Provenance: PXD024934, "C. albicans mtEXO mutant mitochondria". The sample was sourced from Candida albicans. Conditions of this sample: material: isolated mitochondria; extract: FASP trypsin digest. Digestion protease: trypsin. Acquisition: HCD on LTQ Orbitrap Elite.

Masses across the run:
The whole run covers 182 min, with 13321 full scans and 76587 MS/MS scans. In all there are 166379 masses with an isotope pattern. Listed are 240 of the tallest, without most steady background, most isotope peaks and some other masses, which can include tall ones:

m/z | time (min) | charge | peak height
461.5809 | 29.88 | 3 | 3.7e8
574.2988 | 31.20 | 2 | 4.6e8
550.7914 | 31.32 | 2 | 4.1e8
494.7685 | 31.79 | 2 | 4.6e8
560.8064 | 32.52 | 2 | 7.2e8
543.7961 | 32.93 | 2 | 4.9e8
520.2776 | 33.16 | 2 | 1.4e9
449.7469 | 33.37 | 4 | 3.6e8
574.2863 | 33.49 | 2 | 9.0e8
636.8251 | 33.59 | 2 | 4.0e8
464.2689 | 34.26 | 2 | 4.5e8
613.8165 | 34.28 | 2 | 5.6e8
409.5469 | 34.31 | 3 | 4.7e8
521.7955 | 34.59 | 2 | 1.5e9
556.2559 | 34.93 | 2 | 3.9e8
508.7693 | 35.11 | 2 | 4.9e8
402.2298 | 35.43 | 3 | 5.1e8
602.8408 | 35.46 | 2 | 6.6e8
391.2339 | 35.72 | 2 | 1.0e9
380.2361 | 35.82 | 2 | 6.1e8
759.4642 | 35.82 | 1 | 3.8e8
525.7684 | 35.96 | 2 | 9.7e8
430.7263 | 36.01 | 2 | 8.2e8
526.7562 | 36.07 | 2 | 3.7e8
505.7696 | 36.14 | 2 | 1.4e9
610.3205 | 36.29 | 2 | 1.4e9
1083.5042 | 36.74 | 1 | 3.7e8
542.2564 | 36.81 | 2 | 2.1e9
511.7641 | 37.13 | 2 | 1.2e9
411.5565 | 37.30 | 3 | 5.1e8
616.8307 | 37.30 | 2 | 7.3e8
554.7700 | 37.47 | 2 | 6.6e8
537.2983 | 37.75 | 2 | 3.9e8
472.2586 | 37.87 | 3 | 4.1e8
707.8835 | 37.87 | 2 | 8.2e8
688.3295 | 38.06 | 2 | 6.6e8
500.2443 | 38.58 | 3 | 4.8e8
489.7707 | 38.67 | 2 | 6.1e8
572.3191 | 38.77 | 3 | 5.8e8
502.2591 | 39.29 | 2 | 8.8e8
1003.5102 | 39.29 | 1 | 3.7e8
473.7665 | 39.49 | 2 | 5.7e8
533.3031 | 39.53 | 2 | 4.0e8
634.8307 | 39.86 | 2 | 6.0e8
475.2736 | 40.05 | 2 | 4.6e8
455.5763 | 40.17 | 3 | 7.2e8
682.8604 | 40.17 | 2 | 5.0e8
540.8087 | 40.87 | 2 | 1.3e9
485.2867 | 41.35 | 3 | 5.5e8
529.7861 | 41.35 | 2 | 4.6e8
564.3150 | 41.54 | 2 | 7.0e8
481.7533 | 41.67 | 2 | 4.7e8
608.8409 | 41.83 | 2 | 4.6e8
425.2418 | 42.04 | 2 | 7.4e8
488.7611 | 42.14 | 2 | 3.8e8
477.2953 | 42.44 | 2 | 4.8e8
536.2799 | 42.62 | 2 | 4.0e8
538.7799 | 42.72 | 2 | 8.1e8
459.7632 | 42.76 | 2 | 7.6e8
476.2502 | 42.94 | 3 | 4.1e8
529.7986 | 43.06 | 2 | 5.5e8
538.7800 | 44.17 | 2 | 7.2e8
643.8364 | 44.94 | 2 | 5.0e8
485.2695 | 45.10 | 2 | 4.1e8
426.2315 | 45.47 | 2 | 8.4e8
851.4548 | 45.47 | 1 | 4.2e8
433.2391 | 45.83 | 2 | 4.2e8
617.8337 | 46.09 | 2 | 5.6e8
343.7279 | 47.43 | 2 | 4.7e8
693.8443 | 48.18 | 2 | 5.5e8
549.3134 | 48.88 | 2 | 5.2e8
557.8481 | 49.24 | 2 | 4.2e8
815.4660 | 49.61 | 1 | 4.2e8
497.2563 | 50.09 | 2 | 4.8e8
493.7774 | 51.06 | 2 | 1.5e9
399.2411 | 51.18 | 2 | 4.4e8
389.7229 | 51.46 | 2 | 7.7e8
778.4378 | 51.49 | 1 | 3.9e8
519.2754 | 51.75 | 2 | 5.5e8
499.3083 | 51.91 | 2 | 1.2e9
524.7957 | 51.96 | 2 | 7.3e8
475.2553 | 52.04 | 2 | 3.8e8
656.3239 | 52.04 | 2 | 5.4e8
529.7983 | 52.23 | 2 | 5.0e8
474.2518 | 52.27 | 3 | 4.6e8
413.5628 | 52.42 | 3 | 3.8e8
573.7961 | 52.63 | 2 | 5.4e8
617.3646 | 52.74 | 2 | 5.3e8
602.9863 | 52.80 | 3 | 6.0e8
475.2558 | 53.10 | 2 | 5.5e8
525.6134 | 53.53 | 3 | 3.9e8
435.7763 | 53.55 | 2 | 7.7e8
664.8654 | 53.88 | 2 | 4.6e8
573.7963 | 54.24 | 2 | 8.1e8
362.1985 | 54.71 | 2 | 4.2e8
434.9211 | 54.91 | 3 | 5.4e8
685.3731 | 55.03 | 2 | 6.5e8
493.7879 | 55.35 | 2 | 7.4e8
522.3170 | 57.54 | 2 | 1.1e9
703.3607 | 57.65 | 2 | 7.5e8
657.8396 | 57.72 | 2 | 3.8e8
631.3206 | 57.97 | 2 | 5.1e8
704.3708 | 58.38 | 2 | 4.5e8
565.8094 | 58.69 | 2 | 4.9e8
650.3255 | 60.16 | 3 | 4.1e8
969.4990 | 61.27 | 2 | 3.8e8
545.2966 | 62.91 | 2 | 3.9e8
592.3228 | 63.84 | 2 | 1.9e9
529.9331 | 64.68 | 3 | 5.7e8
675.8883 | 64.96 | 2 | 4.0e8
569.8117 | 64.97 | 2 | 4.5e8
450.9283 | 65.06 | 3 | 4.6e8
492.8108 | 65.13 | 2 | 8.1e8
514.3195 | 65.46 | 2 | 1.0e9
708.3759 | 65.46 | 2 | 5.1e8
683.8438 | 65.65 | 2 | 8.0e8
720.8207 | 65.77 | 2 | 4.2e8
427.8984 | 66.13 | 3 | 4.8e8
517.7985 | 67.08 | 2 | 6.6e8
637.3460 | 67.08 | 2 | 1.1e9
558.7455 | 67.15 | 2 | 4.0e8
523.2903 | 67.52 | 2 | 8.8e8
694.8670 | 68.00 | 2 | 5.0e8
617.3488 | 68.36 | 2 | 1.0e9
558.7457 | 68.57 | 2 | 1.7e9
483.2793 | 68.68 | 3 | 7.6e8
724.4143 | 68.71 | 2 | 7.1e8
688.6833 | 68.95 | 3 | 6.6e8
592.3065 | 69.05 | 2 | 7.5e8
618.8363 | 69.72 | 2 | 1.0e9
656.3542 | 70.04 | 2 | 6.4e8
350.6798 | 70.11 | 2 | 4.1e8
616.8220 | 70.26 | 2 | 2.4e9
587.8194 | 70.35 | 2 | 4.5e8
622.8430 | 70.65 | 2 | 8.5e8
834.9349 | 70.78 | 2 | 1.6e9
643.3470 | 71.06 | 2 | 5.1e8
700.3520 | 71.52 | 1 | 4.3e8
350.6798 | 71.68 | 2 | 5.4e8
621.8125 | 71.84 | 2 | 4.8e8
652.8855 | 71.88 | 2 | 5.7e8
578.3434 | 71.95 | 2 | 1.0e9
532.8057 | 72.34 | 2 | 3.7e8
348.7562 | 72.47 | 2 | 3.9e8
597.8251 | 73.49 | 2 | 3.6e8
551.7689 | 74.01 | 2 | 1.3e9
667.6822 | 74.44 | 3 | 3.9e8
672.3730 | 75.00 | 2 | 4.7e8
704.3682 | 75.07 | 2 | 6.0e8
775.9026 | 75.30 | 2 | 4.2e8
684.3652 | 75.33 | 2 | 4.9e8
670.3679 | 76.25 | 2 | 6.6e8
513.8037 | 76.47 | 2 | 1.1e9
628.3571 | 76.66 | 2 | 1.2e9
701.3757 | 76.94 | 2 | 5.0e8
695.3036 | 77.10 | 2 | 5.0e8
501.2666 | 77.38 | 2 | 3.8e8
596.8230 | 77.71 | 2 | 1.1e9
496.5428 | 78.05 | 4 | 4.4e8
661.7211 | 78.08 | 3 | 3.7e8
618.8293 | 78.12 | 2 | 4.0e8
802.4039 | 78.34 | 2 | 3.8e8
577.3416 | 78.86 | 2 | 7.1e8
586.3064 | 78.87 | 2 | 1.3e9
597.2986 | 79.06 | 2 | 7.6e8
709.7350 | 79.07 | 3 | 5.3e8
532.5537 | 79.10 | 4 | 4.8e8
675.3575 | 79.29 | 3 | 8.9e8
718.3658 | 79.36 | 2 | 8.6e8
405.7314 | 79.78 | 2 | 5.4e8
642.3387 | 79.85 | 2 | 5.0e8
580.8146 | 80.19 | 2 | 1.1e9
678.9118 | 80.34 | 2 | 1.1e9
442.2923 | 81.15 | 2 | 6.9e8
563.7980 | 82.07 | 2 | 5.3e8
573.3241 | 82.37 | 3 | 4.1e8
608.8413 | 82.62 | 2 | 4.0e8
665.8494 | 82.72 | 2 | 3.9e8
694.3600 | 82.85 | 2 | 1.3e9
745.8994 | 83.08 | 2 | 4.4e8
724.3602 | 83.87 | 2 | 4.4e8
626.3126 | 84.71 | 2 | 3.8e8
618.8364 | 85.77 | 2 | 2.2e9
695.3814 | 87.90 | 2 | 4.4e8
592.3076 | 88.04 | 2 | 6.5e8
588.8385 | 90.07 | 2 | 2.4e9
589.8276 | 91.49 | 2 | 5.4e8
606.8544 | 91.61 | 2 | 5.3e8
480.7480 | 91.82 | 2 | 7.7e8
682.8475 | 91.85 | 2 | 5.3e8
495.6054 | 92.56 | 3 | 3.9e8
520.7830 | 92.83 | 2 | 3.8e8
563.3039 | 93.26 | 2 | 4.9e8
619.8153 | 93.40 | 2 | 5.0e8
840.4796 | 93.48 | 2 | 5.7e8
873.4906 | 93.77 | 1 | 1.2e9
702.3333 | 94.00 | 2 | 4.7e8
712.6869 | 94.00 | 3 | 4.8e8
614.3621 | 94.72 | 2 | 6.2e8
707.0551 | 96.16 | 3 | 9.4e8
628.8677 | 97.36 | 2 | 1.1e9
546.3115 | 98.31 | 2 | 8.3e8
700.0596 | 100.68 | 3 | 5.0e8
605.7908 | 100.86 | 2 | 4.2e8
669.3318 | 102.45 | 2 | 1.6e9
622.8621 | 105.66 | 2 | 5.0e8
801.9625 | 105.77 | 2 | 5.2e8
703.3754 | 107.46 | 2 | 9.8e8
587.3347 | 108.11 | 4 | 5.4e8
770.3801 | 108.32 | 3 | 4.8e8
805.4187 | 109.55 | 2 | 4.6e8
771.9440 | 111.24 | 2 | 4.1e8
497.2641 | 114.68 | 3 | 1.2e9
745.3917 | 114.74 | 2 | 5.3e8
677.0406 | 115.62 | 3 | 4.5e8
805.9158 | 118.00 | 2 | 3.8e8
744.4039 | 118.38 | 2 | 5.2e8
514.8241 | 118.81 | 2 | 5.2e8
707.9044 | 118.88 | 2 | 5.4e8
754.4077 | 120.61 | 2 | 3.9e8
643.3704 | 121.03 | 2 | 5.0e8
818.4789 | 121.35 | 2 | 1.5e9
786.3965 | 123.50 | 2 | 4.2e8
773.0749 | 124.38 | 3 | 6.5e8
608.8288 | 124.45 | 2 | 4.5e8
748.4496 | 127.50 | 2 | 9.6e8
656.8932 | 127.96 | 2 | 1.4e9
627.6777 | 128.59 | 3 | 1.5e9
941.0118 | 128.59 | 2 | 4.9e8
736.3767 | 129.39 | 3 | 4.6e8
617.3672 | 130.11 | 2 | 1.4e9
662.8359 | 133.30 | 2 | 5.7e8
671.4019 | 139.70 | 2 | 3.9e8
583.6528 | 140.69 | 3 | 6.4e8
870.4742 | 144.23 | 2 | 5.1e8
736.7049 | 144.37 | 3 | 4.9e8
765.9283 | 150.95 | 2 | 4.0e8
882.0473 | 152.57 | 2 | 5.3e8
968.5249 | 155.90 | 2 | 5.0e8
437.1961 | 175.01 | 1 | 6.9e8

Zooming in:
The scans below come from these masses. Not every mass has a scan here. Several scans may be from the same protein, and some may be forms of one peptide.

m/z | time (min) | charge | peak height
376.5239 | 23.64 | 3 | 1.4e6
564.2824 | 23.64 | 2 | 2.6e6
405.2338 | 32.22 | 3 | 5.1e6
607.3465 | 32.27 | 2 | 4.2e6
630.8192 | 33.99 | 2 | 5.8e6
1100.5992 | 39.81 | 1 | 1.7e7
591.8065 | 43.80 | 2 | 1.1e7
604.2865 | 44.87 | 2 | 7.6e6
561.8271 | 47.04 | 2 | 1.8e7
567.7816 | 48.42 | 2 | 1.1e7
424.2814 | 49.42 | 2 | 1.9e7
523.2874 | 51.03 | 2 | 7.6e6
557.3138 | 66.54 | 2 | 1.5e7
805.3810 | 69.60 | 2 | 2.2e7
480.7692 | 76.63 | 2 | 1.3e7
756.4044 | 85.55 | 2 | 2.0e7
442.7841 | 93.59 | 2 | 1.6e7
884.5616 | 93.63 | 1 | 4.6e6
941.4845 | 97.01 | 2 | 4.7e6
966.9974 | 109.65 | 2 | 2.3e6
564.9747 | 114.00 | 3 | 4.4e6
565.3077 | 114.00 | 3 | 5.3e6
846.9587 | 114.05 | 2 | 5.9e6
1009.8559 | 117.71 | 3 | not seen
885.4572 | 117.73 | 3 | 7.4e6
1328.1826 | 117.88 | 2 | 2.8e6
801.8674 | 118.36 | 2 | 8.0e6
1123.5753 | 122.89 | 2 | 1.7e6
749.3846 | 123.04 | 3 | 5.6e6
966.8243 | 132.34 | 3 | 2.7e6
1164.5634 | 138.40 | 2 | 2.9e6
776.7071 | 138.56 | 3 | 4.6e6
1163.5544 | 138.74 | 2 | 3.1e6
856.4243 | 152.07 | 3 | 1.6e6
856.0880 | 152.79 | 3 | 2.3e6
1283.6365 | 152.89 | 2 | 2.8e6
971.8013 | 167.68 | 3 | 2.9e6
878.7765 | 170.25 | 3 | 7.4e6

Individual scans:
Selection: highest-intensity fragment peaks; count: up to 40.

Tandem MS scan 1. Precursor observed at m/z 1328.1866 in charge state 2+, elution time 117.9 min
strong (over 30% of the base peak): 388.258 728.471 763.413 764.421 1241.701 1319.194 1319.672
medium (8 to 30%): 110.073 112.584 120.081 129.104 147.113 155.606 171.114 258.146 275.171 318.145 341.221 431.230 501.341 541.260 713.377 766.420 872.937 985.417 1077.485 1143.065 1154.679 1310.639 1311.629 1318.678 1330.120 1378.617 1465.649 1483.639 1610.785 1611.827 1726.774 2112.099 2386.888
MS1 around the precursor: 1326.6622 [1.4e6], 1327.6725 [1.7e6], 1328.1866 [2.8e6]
Matches:
#1 QGDAMLSSHSGQTISPSEIGGLILQK picked at isotope +1 [90%]
From: Hsp70 family ATPase (SSQ1, A0A1D8PRH1)
Ion assignments:
m/z 728.471: y7
m/z 1241.701: y12
m/z 388.258: y3
m/z 258.146: y2-NH3
m/z 129.104: y1-H2O
m/z 1318.678: prec-H2O^2+
m/z 1483.639: b15-NH3
m/z 1154.679: y11
m/z 501.341: y4
m/z 275.171: y2
m/z 147.113: y1
m/z 110.073: immonium H
m/z 341.221: int(IGGL)
m/z 541.260: int(PSEIGG)

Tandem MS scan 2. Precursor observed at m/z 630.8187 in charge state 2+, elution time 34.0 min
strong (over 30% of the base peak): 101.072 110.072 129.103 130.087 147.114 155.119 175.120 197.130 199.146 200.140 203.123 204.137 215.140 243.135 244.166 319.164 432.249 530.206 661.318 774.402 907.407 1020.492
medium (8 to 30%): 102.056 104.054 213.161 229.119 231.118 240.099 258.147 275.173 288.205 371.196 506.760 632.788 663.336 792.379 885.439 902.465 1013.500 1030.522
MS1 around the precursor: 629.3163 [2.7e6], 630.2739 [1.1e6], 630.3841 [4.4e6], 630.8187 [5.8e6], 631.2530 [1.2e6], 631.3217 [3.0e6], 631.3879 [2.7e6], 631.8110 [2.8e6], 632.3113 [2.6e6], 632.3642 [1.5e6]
Matches:
#1 VMQQLEQEQK [99%]
From: Ubiquitin-conjugating enzyme E2 6 (CAALFM_C305680WA, A0A1D8PKG7)
Ion assignments:
m/z 129.103: y1-H2O
m/z 203.123: a2
m/z 101.072: immonium Q
m/z 147.114: y1
m/z 774.402: y6
m/z 130.087: y1-NH3
m/z 661.318: y5
m/z 104.054: immonium M
m/z 1013.500: y8-NH3
m/z 902.465: y7
m/z 506.760: y8-H2O^2+
m/z 102.056: immonium E
m/z 231.118: b2
m/z 1030.522: y8
m/z 371.196: int(QLE)
m/z 258.147: y2-NH3
m/z 275.173: y2
m/z 885.439: y7-NH3

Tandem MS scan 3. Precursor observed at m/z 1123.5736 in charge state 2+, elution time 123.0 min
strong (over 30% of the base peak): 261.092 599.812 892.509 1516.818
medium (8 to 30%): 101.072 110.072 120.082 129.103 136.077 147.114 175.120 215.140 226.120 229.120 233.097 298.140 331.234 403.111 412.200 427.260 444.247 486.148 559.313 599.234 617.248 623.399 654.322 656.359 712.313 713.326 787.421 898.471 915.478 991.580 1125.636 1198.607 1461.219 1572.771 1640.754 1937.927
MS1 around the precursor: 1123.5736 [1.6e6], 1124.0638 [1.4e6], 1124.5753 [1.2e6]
Matches:
#1 N(deam)GDDLTIPAEEVVPGDIVHVR [85%]
From: P-type Na(+) transporter (ENA21, Q5A5B0)
Ion assignments:
m/z 1516.818: y14
m/z 892.509: y8
m/z 599.234: b6-H2O
m/z 712.313: b7-H2O
m/z 175.120: y1
m/z 403.111: b4
m/z 617.248: b6
m/z 623.399: y5
m/z 110.072: immonium H
m/z 991.580: y9
m/z 298.140: int(PAE)

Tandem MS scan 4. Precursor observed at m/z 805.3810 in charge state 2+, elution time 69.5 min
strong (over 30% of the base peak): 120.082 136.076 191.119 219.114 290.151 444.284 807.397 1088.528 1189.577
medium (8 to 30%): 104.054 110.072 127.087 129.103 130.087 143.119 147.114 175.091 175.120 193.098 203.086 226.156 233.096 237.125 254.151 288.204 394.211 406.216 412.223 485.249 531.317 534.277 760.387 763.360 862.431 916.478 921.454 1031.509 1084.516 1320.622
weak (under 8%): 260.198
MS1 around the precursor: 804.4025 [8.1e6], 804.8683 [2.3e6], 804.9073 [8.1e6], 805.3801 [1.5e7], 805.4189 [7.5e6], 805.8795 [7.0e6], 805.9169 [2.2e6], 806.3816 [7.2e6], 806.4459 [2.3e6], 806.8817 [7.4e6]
Matches:
#1 FAAMTGDGVNDSPSLK [99%]
From: P-type Na(+) transporter (ENA21, Q5A5B0)
Ion assignments:
m/z 219.114: b2
m/z 120.082: immonium F
m/z 290.151: b3
m/z 191.119: a2
m/z 444.284: y4
m/z 1189.577: y12
m/z 1088.528: y11
m/z 531.317: y5
m/z 760.387: y7
m/z 916.478: y9
m/z 147.114: y1
m/z 129.103: y1-H2O
m/z 175.091: int(AM-CO)
m/z 130.087: y1-NH3
m/z 104.054: immonium M
m/z 1320.622: y13
m/z 1031.509: y10
m/z 233.096: int(MT)
m/z 203.086: int(AM)
m/z 260.198: y2

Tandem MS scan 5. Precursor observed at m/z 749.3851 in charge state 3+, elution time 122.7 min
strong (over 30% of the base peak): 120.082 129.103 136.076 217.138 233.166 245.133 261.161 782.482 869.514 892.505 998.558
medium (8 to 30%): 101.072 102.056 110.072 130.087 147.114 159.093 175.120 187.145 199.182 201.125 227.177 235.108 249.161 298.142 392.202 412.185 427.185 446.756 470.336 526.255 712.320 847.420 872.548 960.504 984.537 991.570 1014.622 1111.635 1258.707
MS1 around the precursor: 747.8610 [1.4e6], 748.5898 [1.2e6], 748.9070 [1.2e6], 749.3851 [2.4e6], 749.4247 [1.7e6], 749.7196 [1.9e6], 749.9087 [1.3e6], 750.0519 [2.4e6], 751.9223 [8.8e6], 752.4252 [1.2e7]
The same neutral mass as scan 3, at another charge and at about the same time. Recurring here: scan 3's y1, y8 and y9.
Matches:
#1 N(deam)GDDLTIPAEEVVPGDIVHVR [55%]
From: P-type Na(+) transporter (ENA21, Q5A5B0), if the peptide is right
Ion assignments:
m/z 892.505: y8
m/z 446.756: y8^2+
m/z 712.320: b7-H2O
m/z 175.120: y1
m/z 991.570: y9
m/z 102.056: immonium E
m/z 110.072: immonium H

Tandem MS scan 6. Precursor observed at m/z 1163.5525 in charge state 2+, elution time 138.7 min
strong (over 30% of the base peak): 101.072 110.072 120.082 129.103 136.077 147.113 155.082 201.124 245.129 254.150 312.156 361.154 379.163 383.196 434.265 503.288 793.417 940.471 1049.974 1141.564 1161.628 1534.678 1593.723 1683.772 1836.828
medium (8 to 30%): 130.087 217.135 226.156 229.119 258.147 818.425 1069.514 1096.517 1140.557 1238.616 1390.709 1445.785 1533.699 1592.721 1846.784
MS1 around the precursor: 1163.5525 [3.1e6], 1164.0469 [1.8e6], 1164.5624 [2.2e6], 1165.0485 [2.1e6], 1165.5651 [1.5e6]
Matches:
#1 ESIAQDYEHLAEFPFDSSIK [90%]
From: P-type Na(+) transporter (ENA21, Q5A5B0)
Ion assignments:
m/z 101.072: immonium Q
m/z 136.077: immonium Y
m/z 793.417: y7
m/z 147.113: y1
m/z 120.082: immonium F
m/z 434.265: y4
m/z 383.196: b4-H2O
m/z 129.103: y1-H2O
m/z 1141.564: y10 M+1
m/z 110.072: immonium H
m/z 312.156: b3-H2O
m/z 940.471: y8
m/z 1390.709: y12
m/z 130.087: y1-NH3
m/z 1140.557: y10
m/z 1069.514: y9
m/z 1533.699: b13

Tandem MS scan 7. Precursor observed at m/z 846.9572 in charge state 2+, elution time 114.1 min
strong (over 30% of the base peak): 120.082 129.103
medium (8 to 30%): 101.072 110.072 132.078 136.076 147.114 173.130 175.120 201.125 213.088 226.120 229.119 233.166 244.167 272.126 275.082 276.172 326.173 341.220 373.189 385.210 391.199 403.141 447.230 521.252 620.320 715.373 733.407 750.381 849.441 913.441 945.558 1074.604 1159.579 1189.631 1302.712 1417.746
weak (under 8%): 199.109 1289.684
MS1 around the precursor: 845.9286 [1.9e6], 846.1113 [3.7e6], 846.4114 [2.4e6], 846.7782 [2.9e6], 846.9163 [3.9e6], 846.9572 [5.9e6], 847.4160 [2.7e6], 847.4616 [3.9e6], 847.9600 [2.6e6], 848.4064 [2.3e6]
Matches:
#1 FKDIDEVLLVGGMTR [99%]
From: Hsp70 family ATPase (SSQ1, A0A1D8PRH1)
Ion assignments:
m/z 120.082: immonium F
m/z 1417.746: b13
m/z 1189.631: y11
m/z 276.172: b2
m/z 391.199: b3
m/z 733.407: y7
m/z 521.252: y5
m/z 620.320: y6
m/z 1074.604: y10
m/z 175.120: y1
m/z 945.558: y9
m/z 1302.712: y12
m/z 373.189: b3-H2O

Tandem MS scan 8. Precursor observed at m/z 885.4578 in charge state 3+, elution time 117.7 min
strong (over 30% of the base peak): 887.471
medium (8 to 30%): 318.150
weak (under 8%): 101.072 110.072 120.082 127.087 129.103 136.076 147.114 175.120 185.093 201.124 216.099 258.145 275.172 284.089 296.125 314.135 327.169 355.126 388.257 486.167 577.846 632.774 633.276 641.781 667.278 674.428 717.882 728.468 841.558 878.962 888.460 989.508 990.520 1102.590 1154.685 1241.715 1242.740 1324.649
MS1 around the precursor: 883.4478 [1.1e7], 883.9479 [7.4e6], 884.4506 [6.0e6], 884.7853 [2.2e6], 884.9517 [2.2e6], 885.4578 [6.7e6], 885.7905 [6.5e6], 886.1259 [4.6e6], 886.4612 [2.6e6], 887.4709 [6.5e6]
Matches:
#1 QGDAMLSSHSGQTISPSEIGGLILQK [90%]
From: Hsp70 family ATPase (SSQ1, A0A1D8PRH1)
Ion assignments:
m/z 1154.685: y11
m/z 129.103: y1-H2O
m/z 728.468: y7
m/z 355.126: b4-NH3
m/z 1241.715: y12
m/z 110.072: immonium H
m/z 147.114: y1
m/z 101.072: a1
m/z 388.257: y3
m/z 641.781: b13-H2O^2+
m/z 486.167: b5-NH3
m/z 314.135: int(PSE)
m/z 841.558: y8
m/z 296.125: int(PSE-H2O)
m/z 258.145: y2-NH3
m/z 275.172: y2
m/z 577.846: y11^2+
m/z 284.089: b3-NH3

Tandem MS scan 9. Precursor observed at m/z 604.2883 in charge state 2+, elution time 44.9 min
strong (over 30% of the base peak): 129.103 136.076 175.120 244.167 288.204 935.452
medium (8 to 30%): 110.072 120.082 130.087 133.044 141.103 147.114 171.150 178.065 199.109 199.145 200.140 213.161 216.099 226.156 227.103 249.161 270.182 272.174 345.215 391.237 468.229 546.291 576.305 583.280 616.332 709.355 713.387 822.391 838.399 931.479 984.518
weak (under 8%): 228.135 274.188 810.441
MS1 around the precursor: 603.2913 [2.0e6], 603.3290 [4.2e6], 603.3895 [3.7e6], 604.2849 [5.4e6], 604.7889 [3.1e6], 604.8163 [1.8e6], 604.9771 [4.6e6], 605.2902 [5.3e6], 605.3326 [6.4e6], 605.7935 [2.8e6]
Matches:
#1 ASNPEYELER [99%]
From: P-type Na(+) transporter (ENA21, Q5A5B0)
Ion assignments:
m/z 935.452: y7
m/z 175.120: y1
m/z 136.076: immonium Y
m/z 709.355: y5
m/z 468.229: y7^2+
m/z 838.399: y6
m/z 546.291: y4

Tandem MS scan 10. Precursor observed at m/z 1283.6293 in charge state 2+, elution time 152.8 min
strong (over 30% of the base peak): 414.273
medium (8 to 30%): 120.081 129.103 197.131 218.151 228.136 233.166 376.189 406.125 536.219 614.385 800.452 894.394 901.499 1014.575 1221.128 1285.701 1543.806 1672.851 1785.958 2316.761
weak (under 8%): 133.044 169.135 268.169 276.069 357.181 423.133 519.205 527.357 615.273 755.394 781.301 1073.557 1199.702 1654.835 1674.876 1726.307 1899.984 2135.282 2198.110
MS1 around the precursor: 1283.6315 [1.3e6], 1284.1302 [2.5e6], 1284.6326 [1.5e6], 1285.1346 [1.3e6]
Matches:
#1 LFDC(cam)MNLETDEALLTGESLPVAK [99%]
From: P-type Na(+) transporter (ENA21, Q5A5B0)
Ion assignments:
m/z 414.273: y4
m/z 800.452: y8
m/z 1014.575: y10
m/z 218.151: y2
m/z 901.499: y9
m/z 120.081: immonium F
m/z 1543.806: y15
m/z 129.103: y1-H2O
m/z 406.125: int(C(cam)MN)
m/z 1672.851: y16
m/z 228.136: int(NL)
m/z 376.189: b3
m/z 614.385: y6
m/z 233.166: a2
m/z 536.219: b4
m/z 1785.958: y17
m/z 894.394: b7
m/z 133.044: immonium C(cam)
m/z 527.357: y5
m/z 781.301: b6
m/z 1899.984: y18
m/z 1654.835: y16-H2O
m/z 519.205: int(C(cam)MNL)
m/z 423.133: int(FDC(cam))

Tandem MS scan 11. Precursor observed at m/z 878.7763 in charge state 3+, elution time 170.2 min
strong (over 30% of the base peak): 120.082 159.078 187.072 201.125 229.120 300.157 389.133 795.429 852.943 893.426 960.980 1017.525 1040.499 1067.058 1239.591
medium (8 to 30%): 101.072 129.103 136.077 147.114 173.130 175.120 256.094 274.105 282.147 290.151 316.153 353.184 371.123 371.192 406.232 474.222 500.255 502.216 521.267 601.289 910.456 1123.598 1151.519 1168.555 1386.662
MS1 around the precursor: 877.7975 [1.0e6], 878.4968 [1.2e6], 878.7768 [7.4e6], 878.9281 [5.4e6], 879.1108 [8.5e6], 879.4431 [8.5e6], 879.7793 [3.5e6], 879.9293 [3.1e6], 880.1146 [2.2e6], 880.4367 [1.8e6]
Matches:
#1 DASDIVLTDDNFASILNAIEEGRR [90%]
From: P-type Na(+) transporter (ENA21, Q5A5B0)
Ion assignments:
m/z 1017.525: y18^2+
m/z 960.980: y17^2+
m/z 389.133: b4
m/z 1067.058: y19^2+
m/z 187.072: b2
m/z 159.078: a2
m/z 795.429: y14^2+
m/z 120.082: immonium F
m/z 201.125: int(SI)
m/z 852.943: y15^2+
m/z 229.120: int(DI)
m/z 502.216: b5
m/z 910.456: y16^2+
m/z 371.123: b4-H2O
m/z 173.130: int(SI-CO)
m/z 474.222: a5
m/z 175.120: y1
m/z 274.105: b3
m/z 1123.598: y20^2+
m/z 601.289: b6
m/z 316.153: int(SDI)
m/z 256.094: b3-H2O

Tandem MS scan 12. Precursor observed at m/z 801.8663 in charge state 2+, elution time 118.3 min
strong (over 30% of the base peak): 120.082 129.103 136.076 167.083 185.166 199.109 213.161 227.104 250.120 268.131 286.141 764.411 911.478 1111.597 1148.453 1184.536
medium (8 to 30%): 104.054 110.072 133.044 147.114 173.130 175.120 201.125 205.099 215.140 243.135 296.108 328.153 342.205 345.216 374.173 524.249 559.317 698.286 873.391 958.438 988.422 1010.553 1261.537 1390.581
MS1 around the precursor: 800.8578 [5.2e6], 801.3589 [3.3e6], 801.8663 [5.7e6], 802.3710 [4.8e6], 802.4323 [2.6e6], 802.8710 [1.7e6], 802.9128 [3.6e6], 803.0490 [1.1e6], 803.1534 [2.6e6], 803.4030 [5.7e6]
Matches:
#1 VLELC(cam)DYWYGER [90%]
From: P-type Na(+) transporter (ENA21, Q5A5B0)
Ion assignments:
m/z 136.076: immonium Y
m/z 185.166: a2
m/z 213.161: b2
m/z 1148.453: y8
m/z 342.205: b3
m/z 175.120: y1
m/z 873.391: y6
m/z 1261.537: y9
m/z 988.422: y7
m/z 1390.581: y10
m/z 524.249: y4
m/z 133.044: immonium C(cam)

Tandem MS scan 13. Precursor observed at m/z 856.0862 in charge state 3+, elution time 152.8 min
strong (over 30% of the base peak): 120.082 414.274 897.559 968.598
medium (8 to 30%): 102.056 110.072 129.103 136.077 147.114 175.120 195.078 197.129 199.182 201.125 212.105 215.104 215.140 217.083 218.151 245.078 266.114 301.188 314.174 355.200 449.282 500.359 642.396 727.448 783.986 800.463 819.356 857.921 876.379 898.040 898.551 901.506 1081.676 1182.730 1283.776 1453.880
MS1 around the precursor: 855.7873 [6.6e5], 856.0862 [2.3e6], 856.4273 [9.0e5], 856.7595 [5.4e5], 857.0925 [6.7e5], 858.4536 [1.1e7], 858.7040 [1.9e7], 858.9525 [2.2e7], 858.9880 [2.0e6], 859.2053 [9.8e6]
The same neutral mass as scan 10, in a different charge state and at about the same time. Shared peaks include scan 10's y2, y4, y8 and y9.
Matches:
#1 LFDC(cam)MNLETDEALLTGESLPVAK [60%]
From: P-type Na(+) transporter (ENA21, Q5A5B0), if the peptide is right
Ion assignments:
m/z 414.274: y4
m/z 120.082: immonium F
m/z 129.103: y1-H2O
m/z 800.463: y8
m/z 901.506: y9
m/z 876.379: b7-H2O
m/z 102.056: immonium E
m/z 218.151: y2
m/z 147.114: y1
m/z 201.125: y2-NH3
m/z 314.174: int(EAL)

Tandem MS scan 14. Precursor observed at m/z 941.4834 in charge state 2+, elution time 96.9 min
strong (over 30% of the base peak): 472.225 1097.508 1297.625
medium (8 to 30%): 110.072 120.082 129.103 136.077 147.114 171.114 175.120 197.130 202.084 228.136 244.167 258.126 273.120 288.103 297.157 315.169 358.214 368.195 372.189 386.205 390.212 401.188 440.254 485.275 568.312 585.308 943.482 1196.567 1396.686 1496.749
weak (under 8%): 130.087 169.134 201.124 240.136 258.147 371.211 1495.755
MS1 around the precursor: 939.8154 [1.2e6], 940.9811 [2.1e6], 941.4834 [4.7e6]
Matches:
#1 INSAVVTVPAYFNDSQR picked at isotope +1 [99%]
From: Hsp70 family ATPase (SSQ1, A0A1D8PRH1)
Ion assignments:
m/z 1097.508: y9
m/z 1297.625: y11
m/z 1396.686: y12
m/z 120.082: immonium F
m/z 372.189: int(NSAV)
m/z 390.212: y3
m/z 136.077: immonium Y
m/z 273.120: int(NSA)
m/z 228.136: b2
m/z 1196.567: y10
m/z 175.120: y1
m/z 368.195: b4-H2O
m/z 485.275: b5
m/z 197.130: int(VP)
m/z 315.169: b3
m/z 386.205: b4
m/z 297.157: b3-H2O
m/z 171.114: int(AV)
m/z 202.084: int(NS)
m/z 1496.749: y13 M+1
m/z 240.136: int(SAV-H2O)
m/z 258.147: int(SAV)
m/z 169.134: int(VP-CO)
m/z 201.124: int(VT)
m/z 1495.755: y13

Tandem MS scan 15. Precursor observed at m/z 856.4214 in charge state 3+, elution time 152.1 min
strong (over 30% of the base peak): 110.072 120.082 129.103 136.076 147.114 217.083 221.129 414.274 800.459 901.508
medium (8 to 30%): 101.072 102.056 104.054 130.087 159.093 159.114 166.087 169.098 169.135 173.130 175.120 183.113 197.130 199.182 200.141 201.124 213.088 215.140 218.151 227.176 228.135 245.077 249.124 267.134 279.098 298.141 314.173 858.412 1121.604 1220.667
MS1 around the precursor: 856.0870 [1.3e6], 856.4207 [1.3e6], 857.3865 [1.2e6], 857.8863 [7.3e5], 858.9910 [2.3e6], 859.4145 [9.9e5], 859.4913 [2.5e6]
Matches:
#1 LFDC(cam)MNLETDEALLTGESLPVAK picked at isotope +1 [75%]
#2 LFDC(cam)MN(deam)LETDEALLTGESLPVAK [15%]
From: P-type Na(+) transporter (ENA21, Q5A5B0)
Ion assignments, assuming the first:
m/z 120.082: immonium F
m/z 414.274: y4
m/z 129.103: y1-H2O
m/z 901.508: y9
m/z 800.459: y8
m/z 147.114: y1
m/z 314.173: int(EAL)
m/z 159.114: y3^2+
m/z 218.151: y2
m/z 102.056: immonium E
m/z 130.087: y1-NH3
m/z 201.124: y2-NH3
m/z 200.141: y2-H2O
m/z 104.054: immonium M

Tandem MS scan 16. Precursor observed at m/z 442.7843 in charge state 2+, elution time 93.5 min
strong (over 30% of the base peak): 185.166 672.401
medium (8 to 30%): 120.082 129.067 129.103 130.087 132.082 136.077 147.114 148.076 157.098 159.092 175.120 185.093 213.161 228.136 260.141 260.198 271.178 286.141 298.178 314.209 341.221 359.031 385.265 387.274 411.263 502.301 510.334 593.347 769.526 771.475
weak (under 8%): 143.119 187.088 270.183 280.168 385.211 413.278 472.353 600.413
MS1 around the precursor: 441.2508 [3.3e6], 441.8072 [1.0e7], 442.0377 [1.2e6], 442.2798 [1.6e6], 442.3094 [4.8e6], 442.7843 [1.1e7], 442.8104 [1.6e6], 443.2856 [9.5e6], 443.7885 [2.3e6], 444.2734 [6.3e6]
Matches:
#1 LVGLDVLR [99%]
From: Hsp70 family ATPase (SSQ1, A0A1D8PRH1)
Ion assignments:
m/z 185.166: a2
m/z 129.103: int(VG-CO)
m/z 175.120: y1
m/z 387.274: y3
m/z 771.475: y7
m/z 213.161: b2
m/z 286.141: int(GLD)
m/z 502.301: y4
m/z 157.098: int(VG)
m/z 271.178: y2-NH3
m/z 385.211: int(VGLD)
m/z 270.183: b3
Further peaks fit a co-eluting peptide: IPSIIVLK, 2+, precursor 441.81. Ions: y1 147.114, y2 260.198, b3 298.178, b4 411.263, y4 472.353, y7 769.526

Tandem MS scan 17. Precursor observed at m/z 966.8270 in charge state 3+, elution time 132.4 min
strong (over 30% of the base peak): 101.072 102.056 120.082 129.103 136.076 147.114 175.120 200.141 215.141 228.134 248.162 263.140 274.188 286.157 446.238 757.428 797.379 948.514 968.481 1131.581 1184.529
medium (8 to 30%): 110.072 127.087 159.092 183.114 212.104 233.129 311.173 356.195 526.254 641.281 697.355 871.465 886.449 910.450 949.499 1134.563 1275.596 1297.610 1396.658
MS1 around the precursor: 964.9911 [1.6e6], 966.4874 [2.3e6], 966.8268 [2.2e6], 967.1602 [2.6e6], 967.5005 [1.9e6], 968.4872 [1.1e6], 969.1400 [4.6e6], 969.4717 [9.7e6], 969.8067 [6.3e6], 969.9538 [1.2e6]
Matches:
#1 VWLPNVGTLDVQNSNEPYNPTIGDVR picked at isotope +1 [85%]
From: P-type Na(+) transporter (ENA21, Q5A5B0)
Ion assignments:
m/z 136.076: immonium Y
m/z 1131.581: y10
m/z 286.157: b2
m/z 274.188: y2
m/z 757.428: y7
m/z 101.072: immonium Q
m/z 102.056: immonium E
m/z 175.120: y1
m/z 446.238: y4
m/z 311.173: int(PNV)
m/z 159.092: immonium W
m/z 871.465: y8

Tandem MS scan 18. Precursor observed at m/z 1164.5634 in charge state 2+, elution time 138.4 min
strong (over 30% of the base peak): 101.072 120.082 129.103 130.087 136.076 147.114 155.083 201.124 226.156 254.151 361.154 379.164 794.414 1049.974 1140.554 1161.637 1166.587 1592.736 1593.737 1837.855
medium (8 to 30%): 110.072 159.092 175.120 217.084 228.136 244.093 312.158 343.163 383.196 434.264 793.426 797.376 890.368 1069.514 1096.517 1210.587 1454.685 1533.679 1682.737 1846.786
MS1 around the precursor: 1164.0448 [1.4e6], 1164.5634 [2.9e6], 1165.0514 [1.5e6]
Matches:
#1 ESIAQDYEHLAEFPFDSSIK picked at isotope +2 [80%]
From: P-type Na(+) transporter (ENA21, Q5A5B0), if the peptide is right
Ion assignments:
m/z 101.072: immonium Q
m/z 136.076: immonium Y
m/z 129.103: y1-H2O
m/z 147.114: y1
m/z 1140.554: y10
m/z 120.082: immonium F
m/z 130.087: y1-NH3
m/z 312.158: b3-H2O
m/z 110.072: immonium H
m/z 383.196: b4-H2O
m/z 434.264: y4
m/z 1533.679: b13
m/z 217.084: b2
m/z 1069.514: y9

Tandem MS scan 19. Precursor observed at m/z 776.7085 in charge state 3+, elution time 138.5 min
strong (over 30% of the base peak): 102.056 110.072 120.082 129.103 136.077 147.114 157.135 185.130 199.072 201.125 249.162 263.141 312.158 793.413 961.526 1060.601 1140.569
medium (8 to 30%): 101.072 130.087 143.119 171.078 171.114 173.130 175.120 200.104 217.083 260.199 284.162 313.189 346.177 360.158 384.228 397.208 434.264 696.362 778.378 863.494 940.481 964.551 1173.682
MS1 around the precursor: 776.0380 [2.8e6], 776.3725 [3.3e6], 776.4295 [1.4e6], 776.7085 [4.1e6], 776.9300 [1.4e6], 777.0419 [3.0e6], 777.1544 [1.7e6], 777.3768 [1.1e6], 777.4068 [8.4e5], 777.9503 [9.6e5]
Matches:
#1 ESIAQDYEHLAEFPFDSSIK picked at isotope +2 [90%]
From: P-type Na(+) transporter (ENA21, Q5A5B0)
Ion assignments:
m/z 136.077: immonium Y
m/z 120.082: immonium F
m/z 793.413: y7
m/z 110.072: immonium H
m/z 129.103: y1-H2O
m/z 147.114: y1
m/z 157.135: int(IA-CO)
m/z 312.158: b3-H2O
m/z 201.125: int(SI)
m/z 185.130: int(IA)
m/z 102.056: a1
m/z 199.072: b2-H2O
m/z 1140.569: y10
m/z 200.104: int(AQ)
m/z 173.130: int(SI-CO)
m/z 130.087: y1-NH3
m/z 101.072: immonium Q
m/z 217.083: b2
m/z 434.264: y4
m/z 313.189: int(IAQ)
m/z 260.199: y2
m/z 360.158: int(PFD)
m/z 940.481: y8
m/z 397.208: y7^2+
m/z 696.362: y6

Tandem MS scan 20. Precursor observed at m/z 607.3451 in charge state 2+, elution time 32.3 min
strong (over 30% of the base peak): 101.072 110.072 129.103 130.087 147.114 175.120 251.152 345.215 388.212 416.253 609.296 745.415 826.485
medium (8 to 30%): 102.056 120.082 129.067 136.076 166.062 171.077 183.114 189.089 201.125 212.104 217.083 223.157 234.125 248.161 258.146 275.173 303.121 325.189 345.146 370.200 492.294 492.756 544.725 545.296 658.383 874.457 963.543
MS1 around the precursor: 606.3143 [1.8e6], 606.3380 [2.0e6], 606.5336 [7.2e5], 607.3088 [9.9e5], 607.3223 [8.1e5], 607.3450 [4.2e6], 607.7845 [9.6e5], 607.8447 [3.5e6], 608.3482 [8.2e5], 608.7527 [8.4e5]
Matches:
#1 LHHPNILNQK [90%]
From: Hsp70 family ATPase (SSQ1, A0A1D8PRH1)
Ion assignments:
m/z 129.103: y1-H2O
m/z 110.072: immonium H
m/z 251.152: b2
m/z 826.485: y7
m/z 147.114: y1
m/z 101.072: immonium Q
m/z 388.212: b3
m/z 130.087: y1-NH3
m/z 370.200: b3-H2O
m/z 258.146: y2-NH3
m/z 325.189: int(PNI)
m/z 223.157: a2
m/z 275.173: y2
m/z 963.543: y8

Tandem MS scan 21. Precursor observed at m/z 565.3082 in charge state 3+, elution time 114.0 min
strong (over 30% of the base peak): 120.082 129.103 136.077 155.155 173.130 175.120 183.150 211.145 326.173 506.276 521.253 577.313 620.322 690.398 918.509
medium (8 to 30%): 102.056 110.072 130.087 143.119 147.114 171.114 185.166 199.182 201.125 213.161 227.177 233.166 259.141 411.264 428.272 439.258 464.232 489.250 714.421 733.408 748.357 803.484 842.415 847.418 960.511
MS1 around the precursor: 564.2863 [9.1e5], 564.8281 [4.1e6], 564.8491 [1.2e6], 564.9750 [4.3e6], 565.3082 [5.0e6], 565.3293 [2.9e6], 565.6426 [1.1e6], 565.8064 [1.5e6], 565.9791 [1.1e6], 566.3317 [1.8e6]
Matches:
#1 FKDIDEVLLVGGMTR picked at isotope +1 [99%]
From: Hsp70 family ATPase (SSQ1, A0A1D8PRH1)
Ion assignments:
m/z 521.253: y5
m/z 120.082: immonium F
m/z 620.322: y6
m/z 175.120: y1
m/z 733.408: y7
m/z 847.418: b7
m/z 102.056: immonium E
m/z 464.232: y4
m/z 960.511: b8
m/z 748.357: b6

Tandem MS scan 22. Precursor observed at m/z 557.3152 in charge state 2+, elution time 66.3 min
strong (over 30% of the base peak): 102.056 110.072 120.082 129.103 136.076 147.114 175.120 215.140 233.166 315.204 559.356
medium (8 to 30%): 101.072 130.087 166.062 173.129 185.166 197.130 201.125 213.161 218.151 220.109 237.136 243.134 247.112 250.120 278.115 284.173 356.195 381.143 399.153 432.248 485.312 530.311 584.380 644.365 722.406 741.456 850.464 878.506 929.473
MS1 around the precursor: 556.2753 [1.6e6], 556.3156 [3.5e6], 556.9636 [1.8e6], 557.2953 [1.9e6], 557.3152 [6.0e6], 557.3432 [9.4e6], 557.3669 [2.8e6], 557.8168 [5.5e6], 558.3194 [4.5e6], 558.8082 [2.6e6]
Matches:
#1 EGETLVGLPAK [99%]
From: Hsp70 family ATPase (SSQ1, A0A1D8PRH1)
Ion assignments:
m/z 315.204: y3
m/z 129.103: y1-H2O
m/z 147.114: y1
m/z 102.056: a1
m/z 584.380: y6
m/z 130.087: y1-NH3
m/z 485.312: y5
m/z 201.125: y2-NH3
m/z 399.153: b4-H2O
m/z 218.151: y2

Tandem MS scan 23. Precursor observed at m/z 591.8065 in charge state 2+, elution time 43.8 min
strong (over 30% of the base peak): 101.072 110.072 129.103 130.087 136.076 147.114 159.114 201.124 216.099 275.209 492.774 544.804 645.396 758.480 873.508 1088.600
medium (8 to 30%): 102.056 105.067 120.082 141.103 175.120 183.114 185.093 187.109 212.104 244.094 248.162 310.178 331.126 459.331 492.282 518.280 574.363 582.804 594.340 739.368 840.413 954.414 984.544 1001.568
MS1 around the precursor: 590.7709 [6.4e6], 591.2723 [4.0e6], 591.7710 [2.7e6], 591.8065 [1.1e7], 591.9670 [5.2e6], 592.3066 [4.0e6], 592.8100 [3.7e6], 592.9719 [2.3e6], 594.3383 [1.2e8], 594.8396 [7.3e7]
Matches:
#1 QTLTSQEFTK [90%]
From: Hsp70 family ATPase (SSQ1, A0A1D8PRH1)
Ion assignments:
m/z 129.103: y1-H2O
m/z 147.114: y1
m/z 101.072: a1
m/z 130.087: y1-NH3
m/z 120.082: immonium F
m/z 840.413: y7
m/z 739.368: y6
m/z 582.804: prec-H2O^2+
m/z 248.162: y2
m/z 212.104: b2-H2O
m/z 102.056: immonium E

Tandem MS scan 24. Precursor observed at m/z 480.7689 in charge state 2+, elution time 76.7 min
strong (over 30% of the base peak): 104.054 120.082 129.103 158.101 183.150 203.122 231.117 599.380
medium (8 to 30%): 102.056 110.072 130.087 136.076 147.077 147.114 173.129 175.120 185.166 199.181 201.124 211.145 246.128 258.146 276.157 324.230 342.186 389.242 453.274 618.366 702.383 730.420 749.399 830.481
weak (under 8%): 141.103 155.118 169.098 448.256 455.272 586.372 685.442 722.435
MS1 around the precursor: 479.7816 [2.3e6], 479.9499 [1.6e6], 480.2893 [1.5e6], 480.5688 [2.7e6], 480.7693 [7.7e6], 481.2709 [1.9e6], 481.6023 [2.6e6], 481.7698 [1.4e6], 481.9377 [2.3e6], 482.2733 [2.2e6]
Matches:
#1 MVMPIIEK [99%]
From: Hsp70 family ATPase (SSQ1, A0A1D8PRH1)
Ion assignments:
m/z 203.122: a2
m/z 104.054: immonium M
m/z 129.103: y1-H2O
m/z 231.117: b2
m/z 599.380: y5
m/z 183.150: int(PI-CO)
m/z 211.145: int(PI)
m/z 147.114: y1
m/z 389.242: y3
m/z 730.420: y6
m/z 342.186: int(MPI)
m/z 130.087: y1-NH3
m/z 324.230: int(PII)
m/z 276.157: y2
m/z 258.146: y2-H2O
m/z 102.056: immonium E
m/z 453.274: int(PIIE)
m/z 455.272: int(MPII)

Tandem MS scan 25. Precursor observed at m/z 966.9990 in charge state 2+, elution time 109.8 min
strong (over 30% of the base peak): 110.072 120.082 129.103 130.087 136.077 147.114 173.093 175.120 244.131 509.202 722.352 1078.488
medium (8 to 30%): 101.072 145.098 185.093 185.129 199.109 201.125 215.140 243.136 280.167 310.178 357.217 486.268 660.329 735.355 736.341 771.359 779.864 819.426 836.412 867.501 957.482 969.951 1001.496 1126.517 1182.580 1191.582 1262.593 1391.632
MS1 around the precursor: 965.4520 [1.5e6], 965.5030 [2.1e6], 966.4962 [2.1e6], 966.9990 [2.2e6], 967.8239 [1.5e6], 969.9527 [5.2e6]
Matches:
#1 KLDALEALGGIDNIC(cam)SDK picked at isotope +1 [90%]
From: P-type Na(+) transporter (ENA21, Q5A5B0)
Ion assignments:
m/z 129.103: y1-H2O
m/z 147.114: y1
m/z 244.131: y2-H2O
m/z 1078.488: y10
m/z 509.202: y4
m/z 130.087: y1-NH3
m/z 1262.593: y12
m/z 779.864: y15-NH3^2+
m/z 1191.582: y11
m/z 1391.632: y13
m/z 957.482: prec-H2O^2+
m/z 736.341: y6
m/z 357.217: b3

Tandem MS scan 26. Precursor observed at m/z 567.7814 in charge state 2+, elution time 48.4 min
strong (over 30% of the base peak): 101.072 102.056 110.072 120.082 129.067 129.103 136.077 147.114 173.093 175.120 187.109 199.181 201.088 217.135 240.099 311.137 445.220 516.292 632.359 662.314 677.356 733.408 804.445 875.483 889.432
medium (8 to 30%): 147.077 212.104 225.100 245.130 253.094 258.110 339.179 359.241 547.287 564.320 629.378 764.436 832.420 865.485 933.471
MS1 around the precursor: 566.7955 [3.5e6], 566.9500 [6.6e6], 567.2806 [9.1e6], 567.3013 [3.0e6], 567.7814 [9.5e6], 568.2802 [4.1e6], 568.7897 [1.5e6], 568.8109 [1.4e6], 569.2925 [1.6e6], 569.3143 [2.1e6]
Matches:
#1 AETGIDLSGDR picked at isotope +1 [99%]
From: Hsp70 family ATPase (SSQ1, A0A1D8PRH1)
Ion assignments:
m/z 175.120: y1
m/z 102.056: immonium E
m/z 662.314: y6
m/z 173.093: a2
m/z 201.088: b2
m/z 547.287: y5
m/z 832.420: y8
m/z 933.471: y9

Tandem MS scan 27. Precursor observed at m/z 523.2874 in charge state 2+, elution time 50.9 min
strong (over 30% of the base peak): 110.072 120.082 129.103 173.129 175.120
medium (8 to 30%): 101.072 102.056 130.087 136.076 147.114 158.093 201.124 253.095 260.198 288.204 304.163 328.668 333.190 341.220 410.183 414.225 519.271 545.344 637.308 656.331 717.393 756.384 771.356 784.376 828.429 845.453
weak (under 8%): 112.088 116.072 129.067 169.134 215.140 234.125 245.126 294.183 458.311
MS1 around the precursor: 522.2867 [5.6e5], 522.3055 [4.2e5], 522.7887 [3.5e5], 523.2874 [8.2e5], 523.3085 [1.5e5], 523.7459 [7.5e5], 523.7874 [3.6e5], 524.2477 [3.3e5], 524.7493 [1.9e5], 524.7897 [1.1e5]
Matches:
#1 SLQGDSGLIR [99%]
From: P-type Na(+) transporter (ENA21, Q5A5B0)
Ion assignments:
m/z 173.129: a2
m/z 175.120: y1
m/z 101.072: immonium Q
m/z 717.393: y7
m/z 545.344: y5
m/z 845.453: y8
m/z 414.225: y8-H2O^2+
m/z 288.204: y2
m/z 201.124: b2
m/z 158.093: y1-NH3
m/z 828.429: y8-NH3
m/z 458.311: y4
m/z 112.088: immonium R-NH3
Further peaks fit a co-eluting peptide: GAFDHWASR, 2+, precursor 523.75. Ions: b2 129.067, y3 333.190, y4 519.271, y5 656.331, y6 771.356

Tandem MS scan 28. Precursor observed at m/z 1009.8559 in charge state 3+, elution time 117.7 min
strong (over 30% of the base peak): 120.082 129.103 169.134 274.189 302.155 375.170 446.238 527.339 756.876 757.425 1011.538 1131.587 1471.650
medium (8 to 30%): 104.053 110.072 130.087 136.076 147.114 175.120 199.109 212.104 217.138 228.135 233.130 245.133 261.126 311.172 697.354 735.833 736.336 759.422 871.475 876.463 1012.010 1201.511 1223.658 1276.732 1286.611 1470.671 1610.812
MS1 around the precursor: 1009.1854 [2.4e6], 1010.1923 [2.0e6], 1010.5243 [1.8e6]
Matches:
#1 KVWLPNVGTLDVQNSNEPYNPTIGDVR picked at isotope +2 [65%]
#2 KVWLPNVGTLDVQN(deam)SNEPYNPTIGDVR picked at isotope +1 [10%]
#3 KVWLPNVGTLDVQNSN(deam)EPYNPTIGDVR picked at isotope +1 [5%]
#4 KVWLPN(deam)VGTLDVQNSNEPYNPTIGDVR picked at isotope +1 [5%]
From: P-type Na(+) transporter (ENA21, Q5A5B0)
Ion assignments, assuming the first:
m/z 1131.587: y10
m/z 274.189: y2
m/z 757.425: y7
m/z 527.339: b4
m/z 446.238: y4
m/z 375.170: int(PYN)
m/z 871.475: y8
m/z 136.076: immonium Y
m/z 175.120: y1
m/z 311.172: int(PNV)

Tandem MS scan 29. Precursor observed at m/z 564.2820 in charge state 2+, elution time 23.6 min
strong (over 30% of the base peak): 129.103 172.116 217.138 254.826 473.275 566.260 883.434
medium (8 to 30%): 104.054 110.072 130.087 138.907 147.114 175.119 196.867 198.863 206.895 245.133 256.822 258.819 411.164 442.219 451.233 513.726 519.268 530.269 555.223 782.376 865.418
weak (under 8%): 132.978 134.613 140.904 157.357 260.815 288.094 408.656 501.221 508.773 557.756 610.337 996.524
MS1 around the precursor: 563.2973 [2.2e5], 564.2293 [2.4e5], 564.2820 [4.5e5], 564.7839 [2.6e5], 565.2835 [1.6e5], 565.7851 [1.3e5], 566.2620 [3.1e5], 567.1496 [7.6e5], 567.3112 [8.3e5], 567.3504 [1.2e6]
Matches:
#1 MLTGDHPGTAK [99%]
From: P-type Na(+) transporter (ENA21, Q5A5B0)
Ion assignments:
m/z 217.138: a2
m/z 473.275: y5
m/z 883.434: y9
m/z 129.103: y1-H2O
m/z 110.072: immonium H
m/z 104.054: immonium M
m/z 147.114: y1
m/z 245.133: b2
m/z 130.087: y1-NH3
m/z 442.219: y9^2+
m/z 782.376: y8
m/z 865.418: y9-H2O
m/z 411.164: int(TGDH)
m/z 610.337: y6
m/z 996.524: y10

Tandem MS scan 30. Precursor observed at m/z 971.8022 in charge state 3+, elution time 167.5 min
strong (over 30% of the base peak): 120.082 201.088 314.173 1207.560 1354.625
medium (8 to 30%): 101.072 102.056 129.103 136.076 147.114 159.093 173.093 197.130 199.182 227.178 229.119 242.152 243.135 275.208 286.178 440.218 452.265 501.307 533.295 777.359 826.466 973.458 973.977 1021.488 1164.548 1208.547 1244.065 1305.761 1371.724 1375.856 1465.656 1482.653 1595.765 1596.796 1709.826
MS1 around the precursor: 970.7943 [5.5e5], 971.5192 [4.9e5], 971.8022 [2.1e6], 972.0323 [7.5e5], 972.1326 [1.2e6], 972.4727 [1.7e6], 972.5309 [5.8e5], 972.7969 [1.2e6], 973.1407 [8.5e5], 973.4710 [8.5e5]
Matches:
#1 AEILC(cam)TDTETALIQFGELMEDEEKK [99%]
From: Hsp70 family ATPase (SSQ1, A0A1D8PRH1)
Ion assignments:
m/z 201.088: b2
m/z 314.173: b3
m/z 120.082: immonium F
m/z 1207.560: y10
m/z 1354.625: y11
m/z 173.093: a2
m/z 129.103: y1-H2O
m/z 102.056: immonium E
m/z 1482.653: y12
m/z 1595.765: y13
m/z 147.114: y1
m/z 1244.065: y21^2+
m/z 286.178: a3
m/z 1465.656: y12-NH3
m/z 199.182: int(IL-CO)
m/z 242.152: int(IQ)
m/z 101.072: immonium Q
m/z 243.135: int(EI)
m/z 227.178: int(IL)
m/z 533.295: y4
m/z 275.208: y2
m/z 777.359: y6
m/z 1021.488: y8

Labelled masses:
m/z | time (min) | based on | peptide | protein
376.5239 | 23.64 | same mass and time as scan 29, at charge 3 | MLTGDHPGTAK | ENA21
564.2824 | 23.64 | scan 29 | MLTGDHPGTAK | ENA21
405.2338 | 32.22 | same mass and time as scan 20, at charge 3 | LHHPNILNQK | SSQ1
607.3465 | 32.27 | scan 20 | LHHPNILNQK | SSQ1
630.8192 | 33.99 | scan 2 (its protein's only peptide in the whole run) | VMQQLEQEQK | Ubiquitin-conjugating enzyme E2 6 (A0A1D8PKG7) (rests on one peptide)
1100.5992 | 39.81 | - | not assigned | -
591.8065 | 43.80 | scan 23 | QTLTSQEFTK | SSQ1
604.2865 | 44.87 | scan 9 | ASNPEYELER | ENA21
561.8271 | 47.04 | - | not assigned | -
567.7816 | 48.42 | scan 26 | AETGIDLSGDR picked at isotope +1 | SSQ1
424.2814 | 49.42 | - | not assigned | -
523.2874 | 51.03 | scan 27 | SLQGDSGLIR | ENA21
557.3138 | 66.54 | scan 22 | EGETLVGLPAK | SSQ1
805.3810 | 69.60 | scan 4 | FAAMTGDGVNDSPSLK | ENA21
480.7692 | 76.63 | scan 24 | MVMPIIEK | SSQ1
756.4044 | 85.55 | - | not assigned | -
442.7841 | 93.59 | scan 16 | LVGLDVLR | SSQ1
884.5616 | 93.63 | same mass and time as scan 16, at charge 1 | LVGLDVLR | SSQ1
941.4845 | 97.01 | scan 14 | INSAVVTVPAYFNDSQR picked at isotope +1 | SSQ1
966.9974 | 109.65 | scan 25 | KLDALEALGGIDNIC(cam)SDK picked at isotope +1 | ENA21
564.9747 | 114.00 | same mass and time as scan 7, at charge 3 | FKDIDEVLLVGGMTR | SSQ1
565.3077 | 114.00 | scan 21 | FKDIDEVLLVGGMTR picked at isotope +1 | SSQ1
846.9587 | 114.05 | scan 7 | FKDIDEVLLVGGMTR | SSQ1
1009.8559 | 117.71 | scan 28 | KVWLPNVGTLDVQNSNEPYNPTIGDVR picked at isotope +2 (uncertain) | ENA21
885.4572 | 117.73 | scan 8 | QGDAMLSSHSGQTISPSEIGGLILQK | SSQ1
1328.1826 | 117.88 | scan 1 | QGDAMLSSHSGQTISPSEIGGLILQK picked at isotope +1 | SSQ1
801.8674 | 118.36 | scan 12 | VLELC(cam)DYWYGER | ENA21
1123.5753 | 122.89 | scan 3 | N(deam)GDDLTIPAEEVVPGDIVHVR | ENA21
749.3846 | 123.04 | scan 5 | N(deam)GDDLTIPAEEVVPGDIVHVR (uncertain) | ENA21, if the peptide is right
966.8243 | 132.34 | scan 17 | VWLPNVGTLDVQNSNEPYNPTIGDVR picked at isotope +1 | ENA21
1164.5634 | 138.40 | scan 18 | ESIAQDYEHLAEFPFDSSIK picked at isotope +2 (uncertain) | ENA21, if the peptide is right
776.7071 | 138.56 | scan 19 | ESIAQDYEHLAEFPFDSSIK picked at isotope +2 | ENA21
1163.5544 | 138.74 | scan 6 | ESIAQDYEHLAEFPFDSSIK | ENA21
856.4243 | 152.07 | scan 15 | LFDC(cam)MNLETDEALLTGESLPVAK picked at isotope +1 (uncertain) | ENA21
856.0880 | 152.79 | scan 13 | LFDC(cam)MNLETDEALLTGESLPVAK (uncertain) | ENA21, if the peptide is right
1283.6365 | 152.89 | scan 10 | LFDC(cam)MNLETDEALLTGESLPVAK | ENA21
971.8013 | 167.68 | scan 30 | AEILC(cam)TDTETALIQFGELMEDEEKK | SSQ1
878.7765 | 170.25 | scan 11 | DASDIVLTDDNFASILNAIEEGRR | ENA21

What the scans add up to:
- Scans 1, 7, 8, 14, 16, 20, 21, 22, 23, 24, 26 and 30: 10 peptides of Hsp70 family ATPase (SSQ1, A0A1D8PRH1). These scans cover residues 60-70, 113-138, 151-167, 176-183, 258-268, 306-323, 339-353, 556-580 and 602-611 of its 638 residues.
- Scans 3, 4, 6, 9, 10, 11, 12, 15, 17, 19, 25, 27, 28 and 29: 12 peptides of P-type Na(+) transporter (ENA21, Q5A5B0). These scans cover residues 62-82, 93-115, 167-176, 289-306, 319-345, 426-445, 468-479, 569-579, 649-664, 682-705 and 943-952 of its 971 residues. Scans 5, 13 and 18 may belong here too.